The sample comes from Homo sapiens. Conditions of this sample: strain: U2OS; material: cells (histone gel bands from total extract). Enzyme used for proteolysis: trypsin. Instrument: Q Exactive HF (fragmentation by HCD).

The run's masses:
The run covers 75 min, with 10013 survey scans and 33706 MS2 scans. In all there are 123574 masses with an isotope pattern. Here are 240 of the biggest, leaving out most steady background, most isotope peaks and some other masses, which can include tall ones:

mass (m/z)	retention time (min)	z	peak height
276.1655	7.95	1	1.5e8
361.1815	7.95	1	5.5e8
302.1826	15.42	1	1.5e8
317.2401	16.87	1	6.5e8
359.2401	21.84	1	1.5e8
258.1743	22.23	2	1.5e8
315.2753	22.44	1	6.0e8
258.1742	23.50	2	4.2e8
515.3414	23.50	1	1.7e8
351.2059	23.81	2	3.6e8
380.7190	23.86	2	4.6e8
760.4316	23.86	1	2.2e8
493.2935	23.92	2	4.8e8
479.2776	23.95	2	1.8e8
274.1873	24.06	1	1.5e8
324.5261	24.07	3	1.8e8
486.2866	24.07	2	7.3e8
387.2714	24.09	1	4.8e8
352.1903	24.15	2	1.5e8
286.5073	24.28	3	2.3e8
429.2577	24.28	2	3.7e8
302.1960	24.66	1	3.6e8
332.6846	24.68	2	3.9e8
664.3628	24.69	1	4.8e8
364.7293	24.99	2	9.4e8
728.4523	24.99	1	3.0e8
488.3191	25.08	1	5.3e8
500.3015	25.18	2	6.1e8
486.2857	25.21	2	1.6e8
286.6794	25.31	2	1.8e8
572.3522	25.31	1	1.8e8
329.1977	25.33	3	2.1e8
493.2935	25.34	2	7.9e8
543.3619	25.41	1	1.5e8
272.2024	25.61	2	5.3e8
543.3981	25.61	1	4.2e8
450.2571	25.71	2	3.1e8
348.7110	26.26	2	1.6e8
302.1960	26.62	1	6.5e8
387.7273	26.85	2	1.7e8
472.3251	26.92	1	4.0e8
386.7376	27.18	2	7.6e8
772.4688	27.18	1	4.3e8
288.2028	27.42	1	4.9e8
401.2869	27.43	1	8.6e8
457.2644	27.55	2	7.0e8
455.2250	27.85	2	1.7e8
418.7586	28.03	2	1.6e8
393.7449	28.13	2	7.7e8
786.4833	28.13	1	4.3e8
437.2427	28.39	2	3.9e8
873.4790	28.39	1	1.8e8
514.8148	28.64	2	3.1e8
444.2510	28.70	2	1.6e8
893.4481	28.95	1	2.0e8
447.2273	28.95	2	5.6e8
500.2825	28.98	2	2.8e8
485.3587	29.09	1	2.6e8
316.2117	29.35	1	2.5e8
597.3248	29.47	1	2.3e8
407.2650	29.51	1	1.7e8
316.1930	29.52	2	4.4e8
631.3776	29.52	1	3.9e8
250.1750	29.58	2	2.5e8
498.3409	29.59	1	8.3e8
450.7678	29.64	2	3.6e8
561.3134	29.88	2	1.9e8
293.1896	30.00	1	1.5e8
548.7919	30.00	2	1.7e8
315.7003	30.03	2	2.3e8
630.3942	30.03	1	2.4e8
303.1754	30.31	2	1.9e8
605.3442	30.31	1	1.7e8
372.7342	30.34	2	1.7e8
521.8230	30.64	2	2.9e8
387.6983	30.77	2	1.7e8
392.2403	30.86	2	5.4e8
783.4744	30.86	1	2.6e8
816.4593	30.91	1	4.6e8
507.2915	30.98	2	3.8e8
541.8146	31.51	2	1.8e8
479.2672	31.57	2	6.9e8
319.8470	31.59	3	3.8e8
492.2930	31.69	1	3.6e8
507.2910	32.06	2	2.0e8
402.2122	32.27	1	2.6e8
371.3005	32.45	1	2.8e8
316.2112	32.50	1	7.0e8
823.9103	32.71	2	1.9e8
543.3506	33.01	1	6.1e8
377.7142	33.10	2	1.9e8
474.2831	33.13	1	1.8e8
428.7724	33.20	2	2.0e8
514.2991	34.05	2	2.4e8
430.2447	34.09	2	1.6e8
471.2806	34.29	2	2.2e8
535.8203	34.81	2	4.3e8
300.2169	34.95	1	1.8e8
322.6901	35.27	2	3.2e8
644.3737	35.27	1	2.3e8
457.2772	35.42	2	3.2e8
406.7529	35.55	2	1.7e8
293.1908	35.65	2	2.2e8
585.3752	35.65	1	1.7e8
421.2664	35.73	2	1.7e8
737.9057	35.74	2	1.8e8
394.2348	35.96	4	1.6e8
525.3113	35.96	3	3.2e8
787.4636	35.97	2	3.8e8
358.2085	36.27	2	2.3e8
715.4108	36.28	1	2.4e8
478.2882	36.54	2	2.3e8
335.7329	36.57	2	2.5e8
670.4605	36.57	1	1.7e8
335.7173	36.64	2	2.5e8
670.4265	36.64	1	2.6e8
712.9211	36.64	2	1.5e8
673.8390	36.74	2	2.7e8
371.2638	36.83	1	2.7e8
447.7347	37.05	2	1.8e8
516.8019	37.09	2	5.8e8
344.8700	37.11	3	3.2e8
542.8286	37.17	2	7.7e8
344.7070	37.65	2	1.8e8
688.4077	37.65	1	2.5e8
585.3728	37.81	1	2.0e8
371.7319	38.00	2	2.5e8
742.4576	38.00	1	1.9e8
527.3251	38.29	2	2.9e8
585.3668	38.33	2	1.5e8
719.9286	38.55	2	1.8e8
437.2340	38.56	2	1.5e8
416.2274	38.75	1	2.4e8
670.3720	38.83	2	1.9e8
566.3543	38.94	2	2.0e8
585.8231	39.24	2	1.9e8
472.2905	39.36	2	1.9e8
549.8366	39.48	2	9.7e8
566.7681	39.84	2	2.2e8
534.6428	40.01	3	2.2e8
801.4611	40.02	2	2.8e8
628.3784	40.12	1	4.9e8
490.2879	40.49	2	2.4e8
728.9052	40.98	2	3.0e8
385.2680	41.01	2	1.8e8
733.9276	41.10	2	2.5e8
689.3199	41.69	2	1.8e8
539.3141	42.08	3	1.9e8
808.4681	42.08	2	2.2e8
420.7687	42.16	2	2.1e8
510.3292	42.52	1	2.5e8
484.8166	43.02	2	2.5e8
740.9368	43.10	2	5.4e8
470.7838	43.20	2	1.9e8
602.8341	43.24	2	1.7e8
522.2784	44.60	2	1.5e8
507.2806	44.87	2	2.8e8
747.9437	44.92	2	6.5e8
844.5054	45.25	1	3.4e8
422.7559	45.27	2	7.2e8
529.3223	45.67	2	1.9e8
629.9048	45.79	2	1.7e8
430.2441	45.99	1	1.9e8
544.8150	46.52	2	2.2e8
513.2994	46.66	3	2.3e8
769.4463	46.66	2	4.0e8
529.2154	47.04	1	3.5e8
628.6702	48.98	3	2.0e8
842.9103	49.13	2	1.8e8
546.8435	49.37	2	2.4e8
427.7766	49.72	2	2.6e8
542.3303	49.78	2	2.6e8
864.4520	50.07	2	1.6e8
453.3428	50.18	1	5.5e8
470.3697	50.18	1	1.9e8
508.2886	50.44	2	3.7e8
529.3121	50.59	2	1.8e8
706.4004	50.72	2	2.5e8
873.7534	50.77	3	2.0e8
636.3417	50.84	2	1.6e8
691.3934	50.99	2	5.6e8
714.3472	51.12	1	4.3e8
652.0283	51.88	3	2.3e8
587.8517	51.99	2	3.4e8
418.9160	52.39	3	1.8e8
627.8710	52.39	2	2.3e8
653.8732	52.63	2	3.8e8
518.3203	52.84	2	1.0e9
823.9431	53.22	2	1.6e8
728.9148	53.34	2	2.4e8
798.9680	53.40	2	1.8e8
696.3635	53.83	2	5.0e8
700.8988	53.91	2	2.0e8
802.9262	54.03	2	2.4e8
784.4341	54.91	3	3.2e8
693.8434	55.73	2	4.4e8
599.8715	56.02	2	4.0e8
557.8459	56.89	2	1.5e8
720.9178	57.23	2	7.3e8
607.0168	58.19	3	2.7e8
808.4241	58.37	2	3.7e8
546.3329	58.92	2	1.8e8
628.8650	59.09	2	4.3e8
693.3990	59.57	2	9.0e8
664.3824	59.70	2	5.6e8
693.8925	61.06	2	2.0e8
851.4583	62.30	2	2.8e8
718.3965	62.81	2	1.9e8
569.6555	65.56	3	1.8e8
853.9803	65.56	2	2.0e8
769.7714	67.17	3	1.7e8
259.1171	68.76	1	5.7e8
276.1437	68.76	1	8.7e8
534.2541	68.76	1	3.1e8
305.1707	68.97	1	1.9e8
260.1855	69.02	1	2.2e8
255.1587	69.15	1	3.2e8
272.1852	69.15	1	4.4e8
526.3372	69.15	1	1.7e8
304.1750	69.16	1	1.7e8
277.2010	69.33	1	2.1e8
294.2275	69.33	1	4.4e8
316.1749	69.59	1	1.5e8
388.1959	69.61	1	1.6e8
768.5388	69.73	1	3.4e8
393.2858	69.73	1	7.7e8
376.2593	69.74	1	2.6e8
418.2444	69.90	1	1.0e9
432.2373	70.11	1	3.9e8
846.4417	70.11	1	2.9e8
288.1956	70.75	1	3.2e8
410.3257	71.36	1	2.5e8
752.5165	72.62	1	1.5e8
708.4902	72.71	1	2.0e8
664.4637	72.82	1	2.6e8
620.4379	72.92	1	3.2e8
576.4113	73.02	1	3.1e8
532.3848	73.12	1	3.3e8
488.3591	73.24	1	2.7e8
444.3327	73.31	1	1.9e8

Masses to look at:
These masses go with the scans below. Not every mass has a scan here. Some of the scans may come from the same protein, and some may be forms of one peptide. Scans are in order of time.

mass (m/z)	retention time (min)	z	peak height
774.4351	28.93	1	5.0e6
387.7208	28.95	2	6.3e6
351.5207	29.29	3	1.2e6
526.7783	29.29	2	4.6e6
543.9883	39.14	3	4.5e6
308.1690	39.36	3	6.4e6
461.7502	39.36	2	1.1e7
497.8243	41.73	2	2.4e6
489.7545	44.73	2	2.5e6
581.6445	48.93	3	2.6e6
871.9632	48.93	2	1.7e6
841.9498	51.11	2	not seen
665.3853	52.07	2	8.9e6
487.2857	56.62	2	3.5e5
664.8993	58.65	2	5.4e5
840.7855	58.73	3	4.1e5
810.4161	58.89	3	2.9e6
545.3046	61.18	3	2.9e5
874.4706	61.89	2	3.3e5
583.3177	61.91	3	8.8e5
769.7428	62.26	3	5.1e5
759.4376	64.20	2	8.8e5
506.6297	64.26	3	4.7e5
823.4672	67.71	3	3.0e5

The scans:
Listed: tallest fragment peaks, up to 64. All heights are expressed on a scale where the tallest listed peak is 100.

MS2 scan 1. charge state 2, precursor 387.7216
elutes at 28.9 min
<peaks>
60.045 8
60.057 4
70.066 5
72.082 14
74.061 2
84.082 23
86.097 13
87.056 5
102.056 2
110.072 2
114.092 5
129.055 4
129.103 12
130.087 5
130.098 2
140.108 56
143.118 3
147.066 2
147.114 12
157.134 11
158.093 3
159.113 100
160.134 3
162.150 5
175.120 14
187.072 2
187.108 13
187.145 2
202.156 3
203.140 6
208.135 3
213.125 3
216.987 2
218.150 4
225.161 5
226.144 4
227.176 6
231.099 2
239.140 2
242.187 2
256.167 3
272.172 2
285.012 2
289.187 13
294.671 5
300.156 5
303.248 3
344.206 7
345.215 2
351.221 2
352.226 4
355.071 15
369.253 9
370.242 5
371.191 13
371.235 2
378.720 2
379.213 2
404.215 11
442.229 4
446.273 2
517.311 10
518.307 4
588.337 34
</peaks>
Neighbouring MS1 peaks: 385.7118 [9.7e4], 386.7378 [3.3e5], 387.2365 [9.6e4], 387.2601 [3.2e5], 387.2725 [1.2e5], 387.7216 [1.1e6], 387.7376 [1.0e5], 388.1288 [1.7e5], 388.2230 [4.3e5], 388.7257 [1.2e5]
Sequence: SVK[Propionyl]DAAK
Confidence: 0.90
From: Charged multivesicular body protein 3 (CHMP3, Q9Y3E7)
Explained peaks: 60.045 -> a1, 72.082 -> immonium V, 84.082 -> immonium K-17, 129.103 -> y1-18, 130.087 -> y1-17, 147.114 -> y1, 159.113 -> a2, 187.072 -> int DA, 187.108 -> b2, 218.150 -> y2, 289.187 -> y3, 294.671 -> y5^2, 300.156 -> int K[Propionyl]D, 344.206 -> y6^2, 371.191 -> int K[Propionyl]DA, 371.235 -> b3, 378.720 -> precursor-18^2, 379.213 -> precursor-17^2, 404.215 -> y4, 442.229 -> int K[Propionyl]DAA, 588.337 -> y5

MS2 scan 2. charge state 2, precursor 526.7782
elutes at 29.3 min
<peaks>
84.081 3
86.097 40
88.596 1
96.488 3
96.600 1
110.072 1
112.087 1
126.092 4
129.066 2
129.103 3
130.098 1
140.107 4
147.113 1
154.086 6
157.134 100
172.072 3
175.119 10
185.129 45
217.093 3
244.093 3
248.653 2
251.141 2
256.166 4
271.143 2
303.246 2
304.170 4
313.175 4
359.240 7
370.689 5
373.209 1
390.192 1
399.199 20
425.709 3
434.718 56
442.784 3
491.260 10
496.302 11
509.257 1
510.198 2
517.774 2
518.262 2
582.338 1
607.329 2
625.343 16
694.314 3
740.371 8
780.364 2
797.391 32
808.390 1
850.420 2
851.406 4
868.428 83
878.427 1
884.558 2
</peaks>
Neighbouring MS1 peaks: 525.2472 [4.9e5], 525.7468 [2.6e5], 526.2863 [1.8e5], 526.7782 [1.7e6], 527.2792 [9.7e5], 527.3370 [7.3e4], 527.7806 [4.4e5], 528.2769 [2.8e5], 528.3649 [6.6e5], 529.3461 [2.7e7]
Sequence: AIAGDEHK[Propionyl]R
Confidence: 0.90
From: Serine/threonine-protein phosphatase 5 (PPP5C, P53041)
Explained peaks: 86.097 -> immonium L/I, 110.072 -> immonium H, 112.087 -> immonium R-17, 129.066 -> int AG, 157.134 -> a2, 175.119 -> y1, 185.129 -> b2, 244.093 -> int AGD, 256.166 -> b3, 304.170 -> y4-18^2, 313.175 -> y4^2, 359.240 -> y2, 370.689 -> y5^2, 390.192 -> y6-18^2, 399.199 -> y6^2, 425.709 -> y7-18^2, 434.718 -> y7^2, 491.260 -> y8^2, 496.302 -> y3, 517.774 -> precursor-18^2, 518.262 -> precursor-17^2, 607.329 -> y4-18, 625.343 -> y4, 694.314 -> b7, 740.371 -> y5, 780.364 -> y6-17, 797.391 -> y6, 850.420 -> y7-18, 851.406 -> y7-17, 868.428 -> y7

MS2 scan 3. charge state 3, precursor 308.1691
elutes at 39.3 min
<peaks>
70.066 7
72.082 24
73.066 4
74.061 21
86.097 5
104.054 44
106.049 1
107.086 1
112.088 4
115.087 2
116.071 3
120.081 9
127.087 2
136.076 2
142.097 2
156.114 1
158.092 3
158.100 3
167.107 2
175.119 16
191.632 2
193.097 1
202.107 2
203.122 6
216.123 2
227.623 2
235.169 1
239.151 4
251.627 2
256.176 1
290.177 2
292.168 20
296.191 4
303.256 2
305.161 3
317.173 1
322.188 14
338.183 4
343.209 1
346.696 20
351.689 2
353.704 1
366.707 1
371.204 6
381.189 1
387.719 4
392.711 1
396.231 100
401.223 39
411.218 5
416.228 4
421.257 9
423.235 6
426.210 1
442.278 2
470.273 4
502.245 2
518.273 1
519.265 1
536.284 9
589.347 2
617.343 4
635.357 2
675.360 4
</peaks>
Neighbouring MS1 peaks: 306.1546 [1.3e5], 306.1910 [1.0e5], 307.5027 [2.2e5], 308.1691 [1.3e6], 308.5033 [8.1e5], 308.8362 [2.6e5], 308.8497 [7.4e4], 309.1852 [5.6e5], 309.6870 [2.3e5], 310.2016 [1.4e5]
Sequence: MVRDVFR
Confidence: 0.99
From: 26S proteasome regulatory subunit 6B (PSMC4, P43686)
Explained peaks: 72.082 -> immonium V, 104.054 -> immonium M, 112.088 -> immonium R-17, 120.081 -> immonium F, 158.092 -> y1-17, 175.119 -> y1, 203.122 -> a2, 251.627 -> b4^2, 256.176 -> int VR, 305.161 -> y2-17, 322.188 -> y2, 338.183 -> y5-17^2, 346.696 -> y5^2, 371.204 -> int VRD, 387.719 -> y6-17^2, 396.231 -> y6^2, 421.257 -> y3, 470.273 -> int VRDV, 502.245 -> b4, 518.273 -> y4-18, 536.284 -> y4, 675.360 -> y5-17

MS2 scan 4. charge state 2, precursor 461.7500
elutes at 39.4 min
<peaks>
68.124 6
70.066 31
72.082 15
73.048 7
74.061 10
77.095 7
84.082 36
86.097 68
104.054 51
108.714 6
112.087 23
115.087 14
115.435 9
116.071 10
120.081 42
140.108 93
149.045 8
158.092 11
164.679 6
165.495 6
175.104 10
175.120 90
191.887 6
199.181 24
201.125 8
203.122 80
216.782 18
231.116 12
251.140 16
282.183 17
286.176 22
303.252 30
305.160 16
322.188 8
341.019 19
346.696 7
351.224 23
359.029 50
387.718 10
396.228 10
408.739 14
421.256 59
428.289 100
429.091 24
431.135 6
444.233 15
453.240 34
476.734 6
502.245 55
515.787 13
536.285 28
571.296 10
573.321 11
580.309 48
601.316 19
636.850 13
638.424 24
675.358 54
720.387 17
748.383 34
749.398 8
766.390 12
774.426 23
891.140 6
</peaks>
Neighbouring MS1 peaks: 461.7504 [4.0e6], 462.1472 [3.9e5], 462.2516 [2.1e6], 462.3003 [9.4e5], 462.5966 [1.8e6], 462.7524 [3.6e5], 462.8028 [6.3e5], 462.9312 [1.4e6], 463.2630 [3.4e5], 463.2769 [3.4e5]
Same neutral mass as scan 3, at another charge and at about the same time. The peaks in common include that scan's b4, y1, y2, y3, y4, y5^2 and y6^2.
Sequence: MVRDVFR
Confidence: 0.99
From: 26S proteasome regulatory subunit 6B (PSMC4, P43686)
Explained peaks: 72.082 -> immonium V, 104.054 -> immonium M, 112.087 -> immonium R-17, 120.081 -> immonium F, 158.092 -> y1-17, 175.120 -> y1, 203.122 -> a2, 231.116 -> b2, 305.160 -> y2-17, 322.188 -> y2, 346.696 -> y5^2, 387.718 -> y6-17^2, 396.228 -> y6^2, 421.256 -> y3, 453.240 -> precursor-17^2, 502.245 -> b4, 536.285 -> y4, 573.321 -> a5, 601.316 -> b5, 675.358 -> y5-17, 720.387 -> a6, 748.383 -> b6, 774.426 -> y6-17

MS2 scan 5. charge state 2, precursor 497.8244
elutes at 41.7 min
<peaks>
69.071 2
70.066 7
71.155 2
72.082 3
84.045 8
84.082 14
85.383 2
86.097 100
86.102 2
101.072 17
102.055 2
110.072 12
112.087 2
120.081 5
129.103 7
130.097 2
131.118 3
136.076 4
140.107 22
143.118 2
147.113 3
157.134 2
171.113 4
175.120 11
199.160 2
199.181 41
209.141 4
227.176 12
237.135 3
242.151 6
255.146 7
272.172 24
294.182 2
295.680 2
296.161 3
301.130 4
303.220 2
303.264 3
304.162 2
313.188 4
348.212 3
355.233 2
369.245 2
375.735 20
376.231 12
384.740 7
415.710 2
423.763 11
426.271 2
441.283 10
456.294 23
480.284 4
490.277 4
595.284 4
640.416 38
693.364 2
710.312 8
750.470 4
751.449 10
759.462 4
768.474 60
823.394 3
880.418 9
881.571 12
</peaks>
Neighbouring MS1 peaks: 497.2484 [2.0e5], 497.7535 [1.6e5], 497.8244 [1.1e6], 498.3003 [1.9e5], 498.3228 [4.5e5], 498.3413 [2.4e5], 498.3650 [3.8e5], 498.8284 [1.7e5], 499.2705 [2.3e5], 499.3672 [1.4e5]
Sequence: ILQK[Propionyl]K[Propionyl]PR
Confidence: 0.90
From: Palladin (PALLD, Q8WX93) (or a close relative)
Explained peaks: 70.066 -> immonium P, 84.045 -> immonium Q-17, 86.097 -> immonium L/I, 101.072 -> immonium Q, 112.087 -> immonium R-17, 175.120 -> y1, 199.181 -> a2, 227.176 -> b2, 242.151 -> int LQ, 255.146 -> y2-17, 272.172 -> y2, 313.188 -> int QK[Propionyl], 355.233 -> b3, 376.231 -> y5-17^2, 384.740 -> y5^2, 426.271 -> int LQK[Propionyl], 441.283 -> y6^2, 456.294 -> y3, 640.416 -> y4, 751.449 -> y5-17, 768.474 -> y5

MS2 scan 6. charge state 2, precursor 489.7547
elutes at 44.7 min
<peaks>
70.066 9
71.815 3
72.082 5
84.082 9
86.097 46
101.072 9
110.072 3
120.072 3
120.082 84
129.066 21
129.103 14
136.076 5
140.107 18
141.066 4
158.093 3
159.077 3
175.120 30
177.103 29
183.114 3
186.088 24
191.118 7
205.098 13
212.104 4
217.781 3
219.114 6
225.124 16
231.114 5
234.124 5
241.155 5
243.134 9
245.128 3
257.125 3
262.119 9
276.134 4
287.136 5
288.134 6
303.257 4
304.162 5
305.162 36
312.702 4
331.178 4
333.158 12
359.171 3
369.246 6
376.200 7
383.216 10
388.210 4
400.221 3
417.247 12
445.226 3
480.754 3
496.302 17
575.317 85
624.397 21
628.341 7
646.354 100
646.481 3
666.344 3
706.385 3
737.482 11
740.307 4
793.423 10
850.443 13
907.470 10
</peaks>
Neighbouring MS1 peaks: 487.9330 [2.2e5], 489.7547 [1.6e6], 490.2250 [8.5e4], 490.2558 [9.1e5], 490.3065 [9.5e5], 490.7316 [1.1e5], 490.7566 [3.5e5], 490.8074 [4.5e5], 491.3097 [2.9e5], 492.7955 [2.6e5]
Sequence: AGGFASALER
Confidence: 0.99
From: Small ribosomal subunit protein bS1m (MRPS28, Q9Y2Q9)
Explained peaks: 86.097 -> immonium L/I, 101.072 -> a2, 120.082 -> immonium F, 129.066 -> b2, 141.066 -> int AS-18, 158.093 -> a3, 159.077 -> int AS, 175.120 -> y1, 177.103 -> int GF-28, 186.088 -> b3, 191.118 -> int FA-28, 205.098 -> int GF, 219.114 -> int FA, 225.124 -> int LE-18, 243.134 -> int LE, 262.119 -> int GGF, 276.134 -> int GFA, 287.136 -> y2-17, 304.162 -> y2, 305.162 -> a4, 333.158 -> b4, 388.210 -> y7-18^2, 400.221 -> y3-17, 417.247 -> y3, 480.754 -> precursor-18^2, 575.317 -> y5, 628.341 -> y6-18, 646.354 -> y6, 793.423 -> y7, 850.443 -> y8, 907.470 -> y9

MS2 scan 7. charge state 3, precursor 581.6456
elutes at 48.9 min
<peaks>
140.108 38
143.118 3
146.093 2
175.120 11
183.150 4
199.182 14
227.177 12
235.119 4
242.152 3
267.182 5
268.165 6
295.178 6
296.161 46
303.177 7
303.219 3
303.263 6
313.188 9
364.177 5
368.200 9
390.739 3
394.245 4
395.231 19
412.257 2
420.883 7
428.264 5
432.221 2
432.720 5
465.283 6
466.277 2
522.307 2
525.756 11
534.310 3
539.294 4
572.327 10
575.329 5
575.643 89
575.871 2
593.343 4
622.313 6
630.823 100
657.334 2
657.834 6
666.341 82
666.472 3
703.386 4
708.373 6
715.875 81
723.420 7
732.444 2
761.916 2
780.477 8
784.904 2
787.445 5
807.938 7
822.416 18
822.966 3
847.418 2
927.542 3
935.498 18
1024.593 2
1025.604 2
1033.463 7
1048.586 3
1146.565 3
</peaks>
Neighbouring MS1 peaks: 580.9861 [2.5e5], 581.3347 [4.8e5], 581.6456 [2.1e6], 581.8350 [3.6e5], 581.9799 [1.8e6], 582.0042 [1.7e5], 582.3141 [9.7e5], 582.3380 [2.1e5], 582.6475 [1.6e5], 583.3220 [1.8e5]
Sequence: QK[Propionyl]VAPLGEEFREGAR
Confidence: 0.90
From: Apolipoprotein A-I (APOA1, P15497, Bos taurus), a common contaminant
Explained peaks: 175.120 -> y1, 242.152 -> b4^2, 268.165 -> int VAP, 295.178 -> b2-18, 296.161 -> b2-17, 303.177 -> y3, 313.188 -> b2, 368.200 -> y6^2, 394.245 -> b3-18, 395.231 -> b3-17, 412.257 -> b3, 432.221 -> y4, 432.720 -> y7^2, 465.283 -> b4-18, 525.756 -> y9^2, 575.643 -> precursor-18^3, 622.313 -> y11-17^2, 630.823 -> y11^2, 657.334 -> y12-18^2, 657.834 -> y12-17^2, 666.341 -> y12^2, 715.875 -> y13^2, 732.444 -> b7-18, 784.904 -> b14^2, 807.938 -> y14^2, 847.418 -> y7-17, 1033.463 -> y9-17, 1146.565 -> y10-17

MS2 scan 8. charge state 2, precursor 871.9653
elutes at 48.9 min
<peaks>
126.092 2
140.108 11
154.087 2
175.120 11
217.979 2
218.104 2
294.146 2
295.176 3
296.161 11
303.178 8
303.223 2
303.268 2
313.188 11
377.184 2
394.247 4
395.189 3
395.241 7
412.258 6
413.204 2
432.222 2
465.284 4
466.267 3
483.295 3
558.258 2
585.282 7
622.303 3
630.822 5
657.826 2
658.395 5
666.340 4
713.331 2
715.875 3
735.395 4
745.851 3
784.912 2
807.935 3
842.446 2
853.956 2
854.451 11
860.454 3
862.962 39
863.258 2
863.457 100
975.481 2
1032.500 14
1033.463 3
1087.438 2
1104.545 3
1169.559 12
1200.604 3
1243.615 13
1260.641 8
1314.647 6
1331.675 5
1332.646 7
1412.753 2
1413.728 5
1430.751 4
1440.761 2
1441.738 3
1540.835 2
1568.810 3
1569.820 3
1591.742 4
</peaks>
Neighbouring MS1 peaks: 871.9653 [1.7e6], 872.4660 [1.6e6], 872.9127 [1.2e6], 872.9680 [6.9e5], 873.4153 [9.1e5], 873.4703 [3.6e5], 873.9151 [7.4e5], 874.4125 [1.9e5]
The same neutral mass as scan 7, at another charge and at about the same time. Shared peaks include that scan's b14^2, y1, y3, y4, y11^2, y12^2, y13^2 and y14^2.
Sequence: QK[Propionyl]VAPLGEEFREGAR
Confidence: 0.90
From: Apolipoprotein A-I (APOA1, P15497, Bos taurus), a common contaminant
Explained peaks: 175.120 -> y1, 295.176 -> b2-18, 296.161 -> b2-17, 303.178 -> y3, 313.188 -> b2, 394.247 -> b3-18, 412.258 -> b3, 432.222 -> y4, 465.284 -> b4-18, 466.267 -> b4-17, 483.295 -> b4, 622.303 -> y11-17^2, 630.822 -> y11^2, 657.826 -> y12-17^2, 666.340 -> y12^2, 715.875 -> y13^2, 735.395 -> y6, 784.912 -> b14^2, 807.935 -> y14^2, 862.962 -> precursor-18^2, 863.457 -> precursor-17^2, 975.481 -> y8-18, 1032.500 -> y9-18, 1033.463 -> y9-17, 1243.615 -> y11-17, 1260.641 -> y11, 1314.647 -> y12-17, 1331.675 -> y12, 1412.753 -> a12, 1413.728 -> y13-17, 1430.751 -> y13, 1440.761 -> b12, 1568.810 -> b14, 1569.820 -> b14+i

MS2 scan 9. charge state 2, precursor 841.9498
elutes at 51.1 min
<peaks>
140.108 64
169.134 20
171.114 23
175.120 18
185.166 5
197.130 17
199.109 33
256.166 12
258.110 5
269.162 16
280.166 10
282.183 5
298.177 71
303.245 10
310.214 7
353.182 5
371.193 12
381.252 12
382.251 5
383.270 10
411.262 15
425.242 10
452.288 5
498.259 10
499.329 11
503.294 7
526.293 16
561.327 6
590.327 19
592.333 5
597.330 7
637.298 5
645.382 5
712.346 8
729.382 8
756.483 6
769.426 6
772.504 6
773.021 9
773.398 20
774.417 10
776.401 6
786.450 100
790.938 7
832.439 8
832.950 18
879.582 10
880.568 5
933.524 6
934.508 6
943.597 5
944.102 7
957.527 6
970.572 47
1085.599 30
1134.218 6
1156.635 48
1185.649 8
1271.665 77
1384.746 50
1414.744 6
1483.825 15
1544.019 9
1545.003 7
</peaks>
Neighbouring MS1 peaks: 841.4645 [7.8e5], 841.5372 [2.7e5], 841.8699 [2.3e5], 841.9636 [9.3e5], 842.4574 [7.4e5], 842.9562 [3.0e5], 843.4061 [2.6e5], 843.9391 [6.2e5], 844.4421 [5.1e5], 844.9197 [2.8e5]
Sequence: EQLEHIK[Propionyl]THELHL
Confidence: 0.40
From: Tyrosine-protein kinase CSK (CSK, P41240), if the peptide is right
Explained peaks: 258.110 -> b2, 269.162 -> y2, 353.182 -> b3-18, 371.193 -> b3, 382.251 -> y3, 592.333 -> y9^2, 637.298 -> b5, 776.401 -> b12^2, 832.950 -> precursor-18^2, 933.524 -> y7, 934.508 -> b7, 1414.744 -> b11

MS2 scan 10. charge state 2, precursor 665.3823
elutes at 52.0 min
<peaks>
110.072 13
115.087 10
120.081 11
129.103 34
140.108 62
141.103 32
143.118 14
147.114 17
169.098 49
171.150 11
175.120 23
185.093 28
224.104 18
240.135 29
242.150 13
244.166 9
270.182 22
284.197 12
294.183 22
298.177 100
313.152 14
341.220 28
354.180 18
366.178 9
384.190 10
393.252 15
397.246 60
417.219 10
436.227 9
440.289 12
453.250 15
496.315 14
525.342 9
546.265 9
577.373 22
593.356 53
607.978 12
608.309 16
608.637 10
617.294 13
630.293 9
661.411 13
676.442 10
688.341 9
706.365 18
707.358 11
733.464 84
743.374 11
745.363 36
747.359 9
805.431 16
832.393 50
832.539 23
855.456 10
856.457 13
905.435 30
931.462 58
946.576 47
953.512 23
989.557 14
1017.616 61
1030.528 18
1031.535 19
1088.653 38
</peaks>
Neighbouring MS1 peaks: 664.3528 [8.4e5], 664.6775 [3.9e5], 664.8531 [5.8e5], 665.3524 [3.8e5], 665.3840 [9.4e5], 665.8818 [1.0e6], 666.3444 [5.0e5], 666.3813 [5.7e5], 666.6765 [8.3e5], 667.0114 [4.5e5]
Sequence: GSPAANVGVK[Propionyl]VFK
Confidence: 0.90
From: Transthyretin (TTR, O46375, Bos taurus), a common contaminant
Explained peaks: 120.081 -> immonium F, 129.103 -> y1-18, 147.114 -> y1, 224.104 -> b3-18, 240.135 -> int PAA, 294.183 -> y2, 313.152 -> b4, 341.220 -> int GVK[Propionyl], 354.180 -> int PAAN, 366.178 -> b5-18, 384.190 -> b5, 393.252 -> y3, 440.289 -> int VGVK[Propionyl], 453.250 -> int PAANV, 577.373 -> y4, 593.356 -> y11^2, 676.442 -> y5, 733.464 -> y6, 832.539 -> y7, 946.576 -> y8, 1017.616 -> y9, 1088.653 -> y10

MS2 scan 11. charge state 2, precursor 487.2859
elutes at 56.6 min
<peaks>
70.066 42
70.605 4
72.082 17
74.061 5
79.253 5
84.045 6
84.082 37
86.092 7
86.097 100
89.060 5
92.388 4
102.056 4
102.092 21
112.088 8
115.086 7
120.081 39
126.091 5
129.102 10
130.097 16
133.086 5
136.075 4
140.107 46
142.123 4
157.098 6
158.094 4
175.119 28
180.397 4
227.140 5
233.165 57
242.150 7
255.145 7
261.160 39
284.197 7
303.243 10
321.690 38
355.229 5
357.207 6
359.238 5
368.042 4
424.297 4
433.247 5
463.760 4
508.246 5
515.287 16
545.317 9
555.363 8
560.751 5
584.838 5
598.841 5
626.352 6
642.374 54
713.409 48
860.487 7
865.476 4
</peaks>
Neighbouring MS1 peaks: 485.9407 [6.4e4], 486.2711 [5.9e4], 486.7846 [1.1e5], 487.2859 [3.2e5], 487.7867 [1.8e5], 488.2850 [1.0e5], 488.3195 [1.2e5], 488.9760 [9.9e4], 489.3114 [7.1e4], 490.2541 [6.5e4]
Sequence: LFAPWK[Propionyl]R
Confidence: 0.90
From: Elongator complex protein 2 (ELP2, Q6IA86)
Explained peaks: 70.066 -> immonium P, 86.097 -> immonium L/I, 112.088 -> immonium R-17, 120.081 -> immonium F, 158.094 -> y1-17, 175.119 -> y1, 233.165 -> a2, 261.160 -> b2, 321.690 -> y4^2, 357.207 -> y5^2, 359.238 -> y2, 545.317 -> y3, 642.374 -> y4, 713.409 -> y5, 860.487 -> y6

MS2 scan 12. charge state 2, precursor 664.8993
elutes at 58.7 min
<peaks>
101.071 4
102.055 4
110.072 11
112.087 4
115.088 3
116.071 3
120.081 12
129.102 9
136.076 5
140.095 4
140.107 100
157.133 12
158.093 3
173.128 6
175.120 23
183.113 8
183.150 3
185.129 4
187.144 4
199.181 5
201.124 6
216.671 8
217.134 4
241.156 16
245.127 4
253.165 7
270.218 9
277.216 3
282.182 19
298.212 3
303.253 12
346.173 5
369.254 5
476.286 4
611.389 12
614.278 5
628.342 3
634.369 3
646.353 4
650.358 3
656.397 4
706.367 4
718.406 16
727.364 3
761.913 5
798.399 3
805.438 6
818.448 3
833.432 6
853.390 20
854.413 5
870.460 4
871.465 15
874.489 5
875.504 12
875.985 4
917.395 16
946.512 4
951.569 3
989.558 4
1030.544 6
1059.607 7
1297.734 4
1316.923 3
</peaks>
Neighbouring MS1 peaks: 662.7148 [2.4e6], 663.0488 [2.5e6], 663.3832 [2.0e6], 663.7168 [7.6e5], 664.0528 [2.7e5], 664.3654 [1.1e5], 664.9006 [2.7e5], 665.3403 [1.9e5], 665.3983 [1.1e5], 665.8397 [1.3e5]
Sequence: LRLLDLELTSR
Confidence: 0.99
From: Small ribosomal subunit protein bS1m (MRPS28, Q9Y2Q9)
Explained peaks: 102.055 -> immonium E, 112.087 -> immonium R-17, 158.093 -> y1-17, 175.120 -> y1, 245.127 -> y2-17, 253.165 -> b2-17, 346.173 -> y3-17, 476.286 -> y4, 611.389 -> b5, 656.397 -> precursor-17^2, 718.406 -> y6, 833.432 -> y7, 946.512 -> y8, 1059.607 -> y9

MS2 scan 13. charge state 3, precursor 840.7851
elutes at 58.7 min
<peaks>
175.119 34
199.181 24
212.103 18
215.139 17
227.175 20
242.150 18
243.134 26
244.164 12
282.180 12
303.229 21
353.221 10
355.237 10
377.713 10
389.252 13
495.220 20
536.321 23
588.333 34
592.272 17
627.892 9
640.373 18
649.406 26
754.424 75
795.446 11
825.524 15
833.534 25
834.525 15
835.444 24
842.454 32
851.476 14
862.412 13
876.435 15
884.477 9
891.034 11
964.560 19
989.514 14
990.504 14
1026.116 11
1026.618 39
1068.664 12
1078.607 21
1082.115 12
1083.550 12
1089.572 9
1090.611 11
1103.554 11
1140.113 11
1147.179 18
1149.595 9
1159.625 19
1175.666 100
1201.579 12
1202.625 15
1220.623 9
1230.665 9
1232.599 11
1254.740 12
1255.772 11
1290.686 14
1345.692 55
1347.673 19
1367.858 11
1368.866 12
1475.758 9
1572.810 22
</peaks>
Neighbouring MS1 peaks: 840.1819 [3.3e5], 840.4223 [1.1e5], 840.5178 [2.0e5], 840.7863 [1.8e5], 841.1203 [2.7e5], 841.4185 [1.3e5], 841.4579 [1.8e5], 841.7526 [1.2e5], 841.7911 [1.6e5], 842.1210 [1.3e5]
Sequence: IELQRNPPPNADPNMK[Propionyl]LFTIR
Confidence: 0.90
From: Far upstream element-binding protein 1 (FUBP1, Q96AE4)
Explained peaks: 175.119 -> y1, 212.103 -> int NP, 215.139 -> a2, 242.150 -> int LQ, 243.134 -> b2, 377.713 -> b6^2, 389.252 -> y3, 495.220 -> int PPNAD, 536.321 -> y4, 588.333 -> y9^2, 592.272 -> int PPPNAD, 640.373 -> b5, 649.406 -> y5, 754.424 -> b6, 833.534 -> y6, 835.444 -> y14^2, 851.476 -> b7, 964.560 -> y7, 1078.607 -> y8, 1159.625 -> b10, 1175.666 -> y9, 1230.665 -> b11, 1290.686 -> y10, 1345.692 -> b12, 1475.758 -> y12, 1572.810 -> y13

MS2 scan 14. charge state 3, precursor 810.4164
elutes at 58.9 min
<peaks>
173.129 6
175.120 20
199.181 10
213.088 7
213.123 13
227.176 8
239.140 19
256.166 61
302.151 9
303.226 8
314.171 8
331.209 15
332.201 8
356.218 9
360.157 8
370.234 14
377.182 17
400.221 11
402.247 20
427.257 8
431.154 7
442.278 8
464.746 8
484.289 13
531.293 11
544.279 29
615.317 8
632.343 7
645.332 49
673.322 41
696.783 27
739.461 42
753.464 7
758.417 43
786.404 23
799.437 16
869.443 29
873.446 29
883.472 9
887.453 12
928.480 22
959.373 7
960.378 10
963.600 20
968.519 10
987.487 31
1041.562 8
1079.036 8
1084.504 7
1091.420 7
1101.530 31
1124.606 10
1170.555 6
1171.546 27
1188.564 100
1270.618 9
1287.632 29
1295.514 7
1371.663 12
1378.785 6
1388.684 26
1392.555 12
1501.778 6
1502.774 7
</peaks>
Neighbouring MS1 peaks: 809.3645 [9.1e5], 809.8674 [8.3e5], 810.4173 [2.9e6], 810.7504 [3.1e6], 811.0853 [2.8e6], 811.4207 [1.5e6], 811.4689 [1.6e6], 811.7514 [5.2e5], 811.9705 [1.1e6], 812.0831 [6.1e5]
Sequence: AK[Propionyl]PDFK[Propionyl]ELTVSNNDINEAGVR
Confidence: 0.90
From: Ribonuclease inhibitor (RNH1, P13489)
Explained peaks: 175.120 -> y1, 213.088 -> int PD, 239.140 -> b2-17, 256.166 -> b2, 314.171 -> int K[Propionyl]E, 331.209 -> y3, 332.201 -> int FK[Propionyl], 360.157 -> int PDF, 400.221 -> b6^2, 402.247 -> y4, 427.257 -> int K[Propionyl]EL, 431.154 -> int SNND, 464.746 -> b7^2, 531.293 -> y5, 544.279 -> int K[Propionyl]PDF, 615.317 -> b5, 645.332 -> y6, 673.322 -> int PDFK[Propionyl]E, 758.417 -> y7, 786.404 -> int PDFK[Propionyl]EL, 799.437 -> b6, 873.446 -> y8, 928.480 -> b7, 987.487 -> y9, 1041.562 -> b8, 1079.036 -> y19-17^2, 1084.504 -> y10-17, 1101.530 -> y10, 1124.606 -> b9-18, 1170.555 -> y11-18, 1171.546 -> y11-17, 1188.564 -> y11, 1287.632 -> y12, 1371.663 -> y13-17, 1388.684 -> y13, 1501.778 -> y14, 1502.774 -> y14+i

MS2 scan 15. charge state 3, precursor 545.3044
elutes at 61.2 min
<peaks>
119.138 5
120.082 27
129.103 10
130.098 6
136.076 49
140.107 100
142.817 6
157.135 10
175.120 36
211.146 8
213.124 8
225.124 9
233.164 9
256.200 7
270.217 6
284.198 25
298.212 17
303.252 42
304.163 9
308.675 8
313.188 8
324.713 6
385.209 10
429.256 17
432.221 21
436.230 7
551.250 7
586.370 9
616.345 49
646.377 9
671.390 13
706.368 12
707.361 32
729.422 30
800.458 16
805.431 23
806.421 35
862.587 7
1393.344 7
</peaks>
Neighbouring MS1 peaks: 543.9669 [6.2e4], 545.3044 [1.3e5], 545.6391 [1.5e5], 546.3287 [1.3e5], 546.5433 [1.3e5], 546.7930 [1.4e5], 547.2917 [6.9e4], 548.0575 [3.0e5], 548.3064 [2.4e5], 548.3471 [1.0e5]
Sequence: IK[Propionyl]MLEYALK[Propionyl]QER
Confidence: 0.90
From: Striatin-4 (STRN4, Q9NRL3) (or a close relative)
Explained peaks: 136.076 -> immonium Y, 175.120 -> y1, 270.217 -> a2, 298.212 -> b2, 304.163 -> y2, 308.675 -> y4^2, 429.256 -> b3, 432.221 -> y3, 616.345 -> y4, 671.390 -> b5, 729.422 -> y5, 800.458 -> y6

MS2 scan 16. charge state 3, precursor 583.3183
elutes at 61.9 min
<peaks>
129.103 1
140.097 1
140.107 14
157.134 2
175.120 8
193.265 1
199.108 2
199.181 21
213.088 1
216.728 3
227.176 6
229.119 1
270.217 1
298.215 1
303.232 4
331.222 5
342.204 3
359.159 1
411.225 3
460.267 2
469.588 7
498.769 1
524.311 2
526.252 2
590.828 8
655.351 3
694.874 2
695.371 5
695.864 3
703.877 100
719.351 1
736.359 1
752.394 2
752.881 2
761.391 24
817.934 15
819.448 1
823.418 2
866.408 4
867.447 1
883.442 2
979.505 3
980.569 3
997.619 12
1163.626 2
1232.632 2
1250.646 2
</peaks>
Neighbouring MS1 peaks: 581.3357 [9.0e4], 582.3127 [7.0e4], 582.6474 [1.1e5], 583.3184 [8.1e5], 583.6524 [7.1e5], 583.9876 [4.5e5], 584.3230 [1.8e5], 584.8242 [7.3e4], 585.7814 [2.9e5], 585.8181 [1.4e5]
Sequence: ILDPEK[Propionyl]LFFEERR
Confidence: 0.90
From: N-acetylglucosamine-6-phosphate deacetylase (AMDHD2, Q9Y303)
Explained peaks: 175.120 -> y1, 199.181 -> a2, 213.088 -> int DP, 227.176 -> b2, 229.119 -> int LD, 270.217 -> int K[Propionyl]L-28, 298.215 -> int K[Propionyl]L, 331.222 -> y2, 342.204 -> b3, 411.225 -> int PEK[Propionyl], 460.267 -> y3, 469.588 -> y10^3, 498.769 -> y7^2, 524.311 -> int PEK[Propionyl]L, 526.252 -> int DPEK[Propionyl], 590.828 -> y8^2, 655.351 -> y9^2, 694.874 -> y10-18^2, 695.371 -> y10-17^2, 703.877 -> y10^2, 719.351 -> y5-17, 752.881 -> y11-17^2, 761.391 -> y11^2, 817.934 -> y12^2, 883.442 -> y6, 979.505 -> y7-17, 1163.626 -> y8-17

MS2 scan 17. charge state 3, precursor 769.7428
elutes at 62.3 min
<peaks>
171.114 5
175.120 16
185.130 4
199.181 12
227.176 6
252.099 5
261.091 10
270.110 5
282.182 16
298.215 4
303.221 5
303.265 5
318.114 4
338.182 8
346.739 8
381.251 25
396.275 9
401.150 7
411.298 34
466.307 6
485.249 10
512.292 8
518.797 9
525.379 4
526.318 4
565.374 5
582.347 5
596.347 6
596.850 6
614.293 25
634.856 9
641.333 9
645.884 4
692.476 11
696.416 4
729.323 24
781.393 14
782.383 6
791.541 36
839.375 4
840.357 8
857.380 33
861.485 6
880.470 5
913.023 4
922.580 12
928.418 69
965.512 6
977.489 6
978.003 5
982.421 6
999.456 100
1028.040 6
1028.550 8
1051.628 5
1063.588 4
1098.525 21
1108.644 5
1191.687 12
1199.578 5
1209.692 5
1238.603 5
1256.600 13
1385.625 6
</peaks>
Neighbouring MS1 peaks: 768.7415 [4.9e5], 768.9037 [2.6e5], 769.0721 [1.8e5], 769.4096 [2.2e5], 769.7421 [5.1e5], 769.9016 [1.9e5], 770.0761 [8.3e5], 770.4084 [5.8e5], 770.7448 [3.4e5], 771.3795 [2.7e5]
Sequence: LIK[Propionyl]PK[Propionyl]VMEGTVAAQDEFYR
Confidence: 0.85
From: Tyrosine-protein kinase CSK (CSK, P41240)
Explained peaks: 171.114 -> int VA, 175.120 -> y1, 199.181 -> a2, 227.176 -> b2, 261.091 -> int ME, 282.182 -> int K[Propionyl]P, 298.215 -> int IK[Propionyl], 318.114 -> int MEG, 338.182 -> y2, 346.739 -> b5^2, 381.251 -> int PK[Propionyl]V, 396.275 -> b6^2, 411.298 -> b3, 466.307 -> int K[Propionyl]PK[Propionyl], 485.249 -> y3, 512.292 -> int PK[Propionyl]VM, 526.318 -> b8^2, 565.374 -> int K[Propionyl]PK[Propionyl]V, 596.347 -> b10-18^2, 596.850 -> b10-18^2+i, 614.293 -> y4, 641.333 -> int PK[Propionyl]VME, 645.884 -> b11-18^2, 692.476 -> b5, 729.323 -> y5, 791.541 -> b6, 839.375 -> y6-18, 840.357 -> y6-17, 857.380 -> y6, 922.580 -> b7, 928.418 -> y7, 982.421 -> y8-17, 999.456 -> y8, 1051.628 -> b8, 1098.525 -> y9, 1108.644 -> b9, 1191.687 -> b10-18, 1199.578 -> y10, 1209.692 -> b10, 1256.600 -> y11, 1385.625 -> y12

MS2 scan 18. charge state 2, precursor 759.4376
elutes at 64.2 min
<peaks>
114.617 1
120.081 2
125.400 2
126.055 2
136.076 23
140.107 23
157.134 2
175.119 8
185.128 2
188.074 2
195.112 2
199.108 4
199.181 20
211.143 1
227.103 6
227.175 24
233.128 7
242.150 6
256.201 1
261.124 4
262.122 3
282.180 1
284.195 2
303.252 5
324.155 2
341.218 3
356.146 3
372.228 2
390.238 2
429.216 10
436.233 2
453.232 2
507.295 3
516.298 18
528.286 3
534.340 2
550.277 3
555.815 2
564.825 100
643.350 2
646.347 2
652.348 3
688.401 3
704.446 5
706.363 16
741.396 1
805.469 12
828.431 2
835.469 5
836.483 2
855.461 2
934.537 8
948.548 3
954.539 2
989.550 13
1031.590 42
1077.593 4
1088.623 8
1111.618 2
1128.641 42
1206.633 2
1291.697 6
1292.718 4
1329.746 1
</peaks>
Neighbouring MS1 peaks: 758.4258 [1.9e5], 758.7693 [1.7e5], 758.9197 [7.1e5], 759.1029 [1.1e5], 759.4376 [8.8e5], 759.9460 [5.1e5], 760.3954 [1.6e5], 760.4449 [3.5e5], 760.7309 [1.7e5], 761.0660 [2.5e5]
Sequence: LLYPPETGLFLVR
Confidence: 0.99
From: Tyrosine-protein kinase CSK (CSK, P41240)
Explained peaks: 120.081 -> immonium F, 136.076 -> immonium Y, 175.119 -> y1, 195.112 -> int PP, 199.108 -> int PE-28, 199.181 -> a2, 227.103 -> int PE, 227.175 -> b2, 233.128 -> int YP-28, 261.124 -> int YP, 324.155 -> int PPE, 372.228 -> b3-18, 390.238 -> b3, 507.295 -> y9-18^2, 516.298 -> y9^2, 534.340 -> y4, 555.815 -> y10-18^2, 564.825 -> y10^2, 704.446 -> y6, 934.537 -> y8, 1031.590 -> y9, 1111.618 -> y10-17, 1128.641 -> y10, 1291.697 -> y11

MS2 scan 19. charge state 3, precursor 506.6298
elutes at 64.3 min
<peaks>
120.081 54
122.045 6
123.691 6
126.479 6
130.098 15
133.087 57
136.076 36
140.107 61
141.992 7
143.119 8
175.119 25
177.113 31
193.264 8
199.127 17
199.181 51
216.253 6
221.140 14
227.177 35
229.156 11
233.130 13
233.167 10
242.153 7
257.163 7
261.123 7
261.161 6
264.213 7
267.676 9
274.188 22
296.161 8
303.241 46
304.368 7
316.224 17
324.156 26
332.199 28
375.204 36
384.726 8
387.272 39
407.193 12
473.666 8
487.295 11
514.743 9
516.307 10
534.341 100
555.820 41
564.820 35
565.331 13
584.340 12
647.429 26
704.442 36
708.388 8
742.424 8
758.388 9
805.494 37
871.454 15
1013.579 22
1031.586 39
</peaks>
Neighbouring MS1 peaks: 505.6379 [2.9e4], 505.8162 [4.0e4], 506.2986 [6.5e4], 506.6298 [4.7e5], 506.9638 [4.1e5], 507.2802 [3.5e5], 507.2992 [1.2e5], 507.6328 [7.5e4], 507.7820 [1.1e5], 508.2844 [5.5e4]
Same neutral mass as scan 18, at another charge and at about the same time. Shared peaks include scan 18's b2, y1, y4, y6, y9, y9^2 and y10^2.
Sequence: LLYPPETGLFLVR
Confidence: 0.99
From: Tyrosine-protein kinase CSK (CSK, P41240)
Explained peaks: 120.081 -> immonium F, 136.076 -> immonium Y, 175.119 -> y1, 199.181 -> a2, 227.177 -> b2, 233.130 -> int YP-28, 233.167 -> int LF-28, 257.163 -> y2-17, 261.123 -> int YP, 261.161 -> int LF, 267.676 -> y4^2, 274.188 -> y2, 324.156 -> int PPE, 387.272 -> y3, 487.295 -> b4, 516.307 -> y9^2, 534.341 -> y4, 555.820 -> y10-18^2, 564.820 -> y10^2, 584.340 -> b5, 647.429 -> y5, 704.442 -> y6, 805.494 -> y7, 871.454 -> b8, 1013.579 -> y9-18, 1031.586 -> y9

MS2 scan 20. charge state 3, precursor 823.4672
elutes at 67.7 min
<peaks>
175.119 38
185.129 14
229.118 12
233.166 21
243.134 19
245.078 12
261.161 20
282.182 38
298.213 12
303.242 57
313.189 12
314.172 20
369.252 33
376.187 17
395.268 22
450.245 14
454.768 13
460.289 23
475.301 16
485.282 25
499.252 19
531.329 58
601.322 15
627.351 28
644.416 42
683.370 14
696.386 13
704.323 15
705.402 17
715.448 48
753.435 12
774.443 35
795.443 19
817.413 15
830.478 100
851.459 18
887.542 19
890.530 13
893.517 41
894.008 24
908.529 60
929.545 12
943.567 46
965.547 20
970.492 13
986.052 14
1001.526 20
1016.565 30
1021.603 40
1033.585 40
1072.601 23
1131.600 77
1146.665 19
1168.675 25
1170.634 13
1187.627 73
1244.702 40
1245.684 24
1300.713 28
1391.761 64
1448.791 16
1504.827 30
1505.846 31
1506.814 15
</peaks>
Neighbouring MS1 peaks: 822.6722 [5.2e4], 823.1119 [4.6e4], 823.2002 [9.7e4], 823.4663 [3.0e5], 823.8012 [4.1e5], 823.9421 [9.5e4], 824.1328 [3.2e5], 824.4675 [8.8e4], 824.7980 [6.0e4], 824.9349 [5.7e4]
Sequence: LAKENAPAIIFIDEIDAIATK[Propionyl]R
Confidence: 0.90
From: 26S proteasome regulatory subunit 6B (PSMC4, P43686)
Explained peaks: 175.119 -> y1, 185.129 -> b2, 282.182 -> int PAI, 298.213 -> int AII, 314.172 -> b6^2, 376.187 -> int FID, 395.268 -> int PAII, 454.768 -> b9^2, 460.289 -> y3, 531.329 -> y4, 627.351 -> b6, 644.416 -> y5, 715.448 -> y6, 795.443 -> b8, 830.478 -> y7, 908.529 -> b9, 943.567 -> y8, 1021.603 -> b10, 1072.601 -> y9, 1168.675 -> b11, 1187.627 -> y10, 1300.713 -> y11

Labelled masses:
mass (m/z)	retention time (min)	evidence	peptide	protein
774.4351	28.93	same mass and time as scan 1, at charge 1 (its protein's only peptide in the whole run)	SVK[Propionyl]DAAK	CHMP3 (rests on one peptide)
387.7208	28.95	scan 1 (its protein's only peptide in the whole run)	SVK[Propionyl]DAAK	CHMP3 (rests on one peptide)
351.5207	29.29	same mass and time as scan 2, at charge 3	AIAGDEHK[Propionyl]R	PPP5C
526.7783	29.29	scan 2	AIAGDEHK[Propionyl]R	PPP5C
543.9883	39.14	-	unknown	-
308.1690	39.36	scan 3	MVRDVFR	PSMC4
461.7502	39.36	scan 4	MVRDVFR	PSMC4
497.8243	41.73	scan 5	ILQK[Propionyl]K[Propionyl]PR	PALLD (or a close relative)
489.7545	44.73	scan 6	AGGFASALER	MRPS28
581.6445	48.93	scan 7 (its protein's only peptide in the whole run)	QK[Propionyl]VAPLGEEFREGAR	APOA1 of Bos taurus, a contaminant (rests on one peptide)
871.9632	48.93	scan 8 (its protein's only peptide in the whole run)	QK[Propionyl]VAPLGEEFREGAR	APOA1 of Bos taurus, a contaminant (rests on one peptide)
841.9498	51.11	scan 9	EQLEHIK[Propionyl]THELHL (only a guess)	CSK, if the peptide is right
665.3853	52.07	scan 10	GSPAANVGVK[Propionyl]VFK	TTR of Bos taurus, a contaminant
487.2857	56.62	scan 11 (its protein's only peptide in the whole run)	LFAPWK[Propionyl]R	ELP2 (rests on one peptide)
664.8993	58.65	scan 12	LRLLDLELTSR	MRPS28
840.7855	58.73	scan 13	IELQRNPPPNADPNMK[Propionyl]LFTIR	FUBP1
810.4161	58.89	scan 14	AK[Propionyl]PDFK[Propionyl]ELTVSNNDINEAGVR	RNH1
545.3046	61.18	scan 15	IK[Propionyl]MLEYALK[Propionyl]QER	STRN4 (or a close relative)
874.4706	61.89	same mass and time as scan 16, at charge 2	ILDPEK[Propionyl]LFFEERR	AMDHD2
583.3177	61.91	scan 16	ILDPEK[Propionyl]LFFEERR	AMDHD2
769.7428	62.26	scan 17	LIK[Propionyl]PK[Propionyl]VMEGTVAAQDEFYR	CSK
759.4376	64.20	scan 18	LLYPPETGLFLVR	CSK
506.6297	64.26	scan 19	LLYPPETGLFLVR	CSK
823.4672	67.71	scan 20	LAKENAPAIIFIDEIDAIATK[Propionyl]R	PSMC4

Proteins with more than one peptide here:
- Scans 3, 4 and 20: 2 peptides of 26S proteasome regulatory subunit 6B (PSMC4, P43686). These scans cover residues 246-274 of its 418 residues.
- Scans 6 and 12: 2 peptides of Small ribosomal subunit protein bS1m (MRPS28, Q9Y2Q9). These scans cover residues 49-58 and 142-152 of its 187 residues.
- Scans 17, 18 and 19: 2 peptides of Tyrosine-protein kinase CSK (CSK, P41240). These scans cover residues 95-107 and 167-185 of its 450 residues. Scan 9 may belong here too.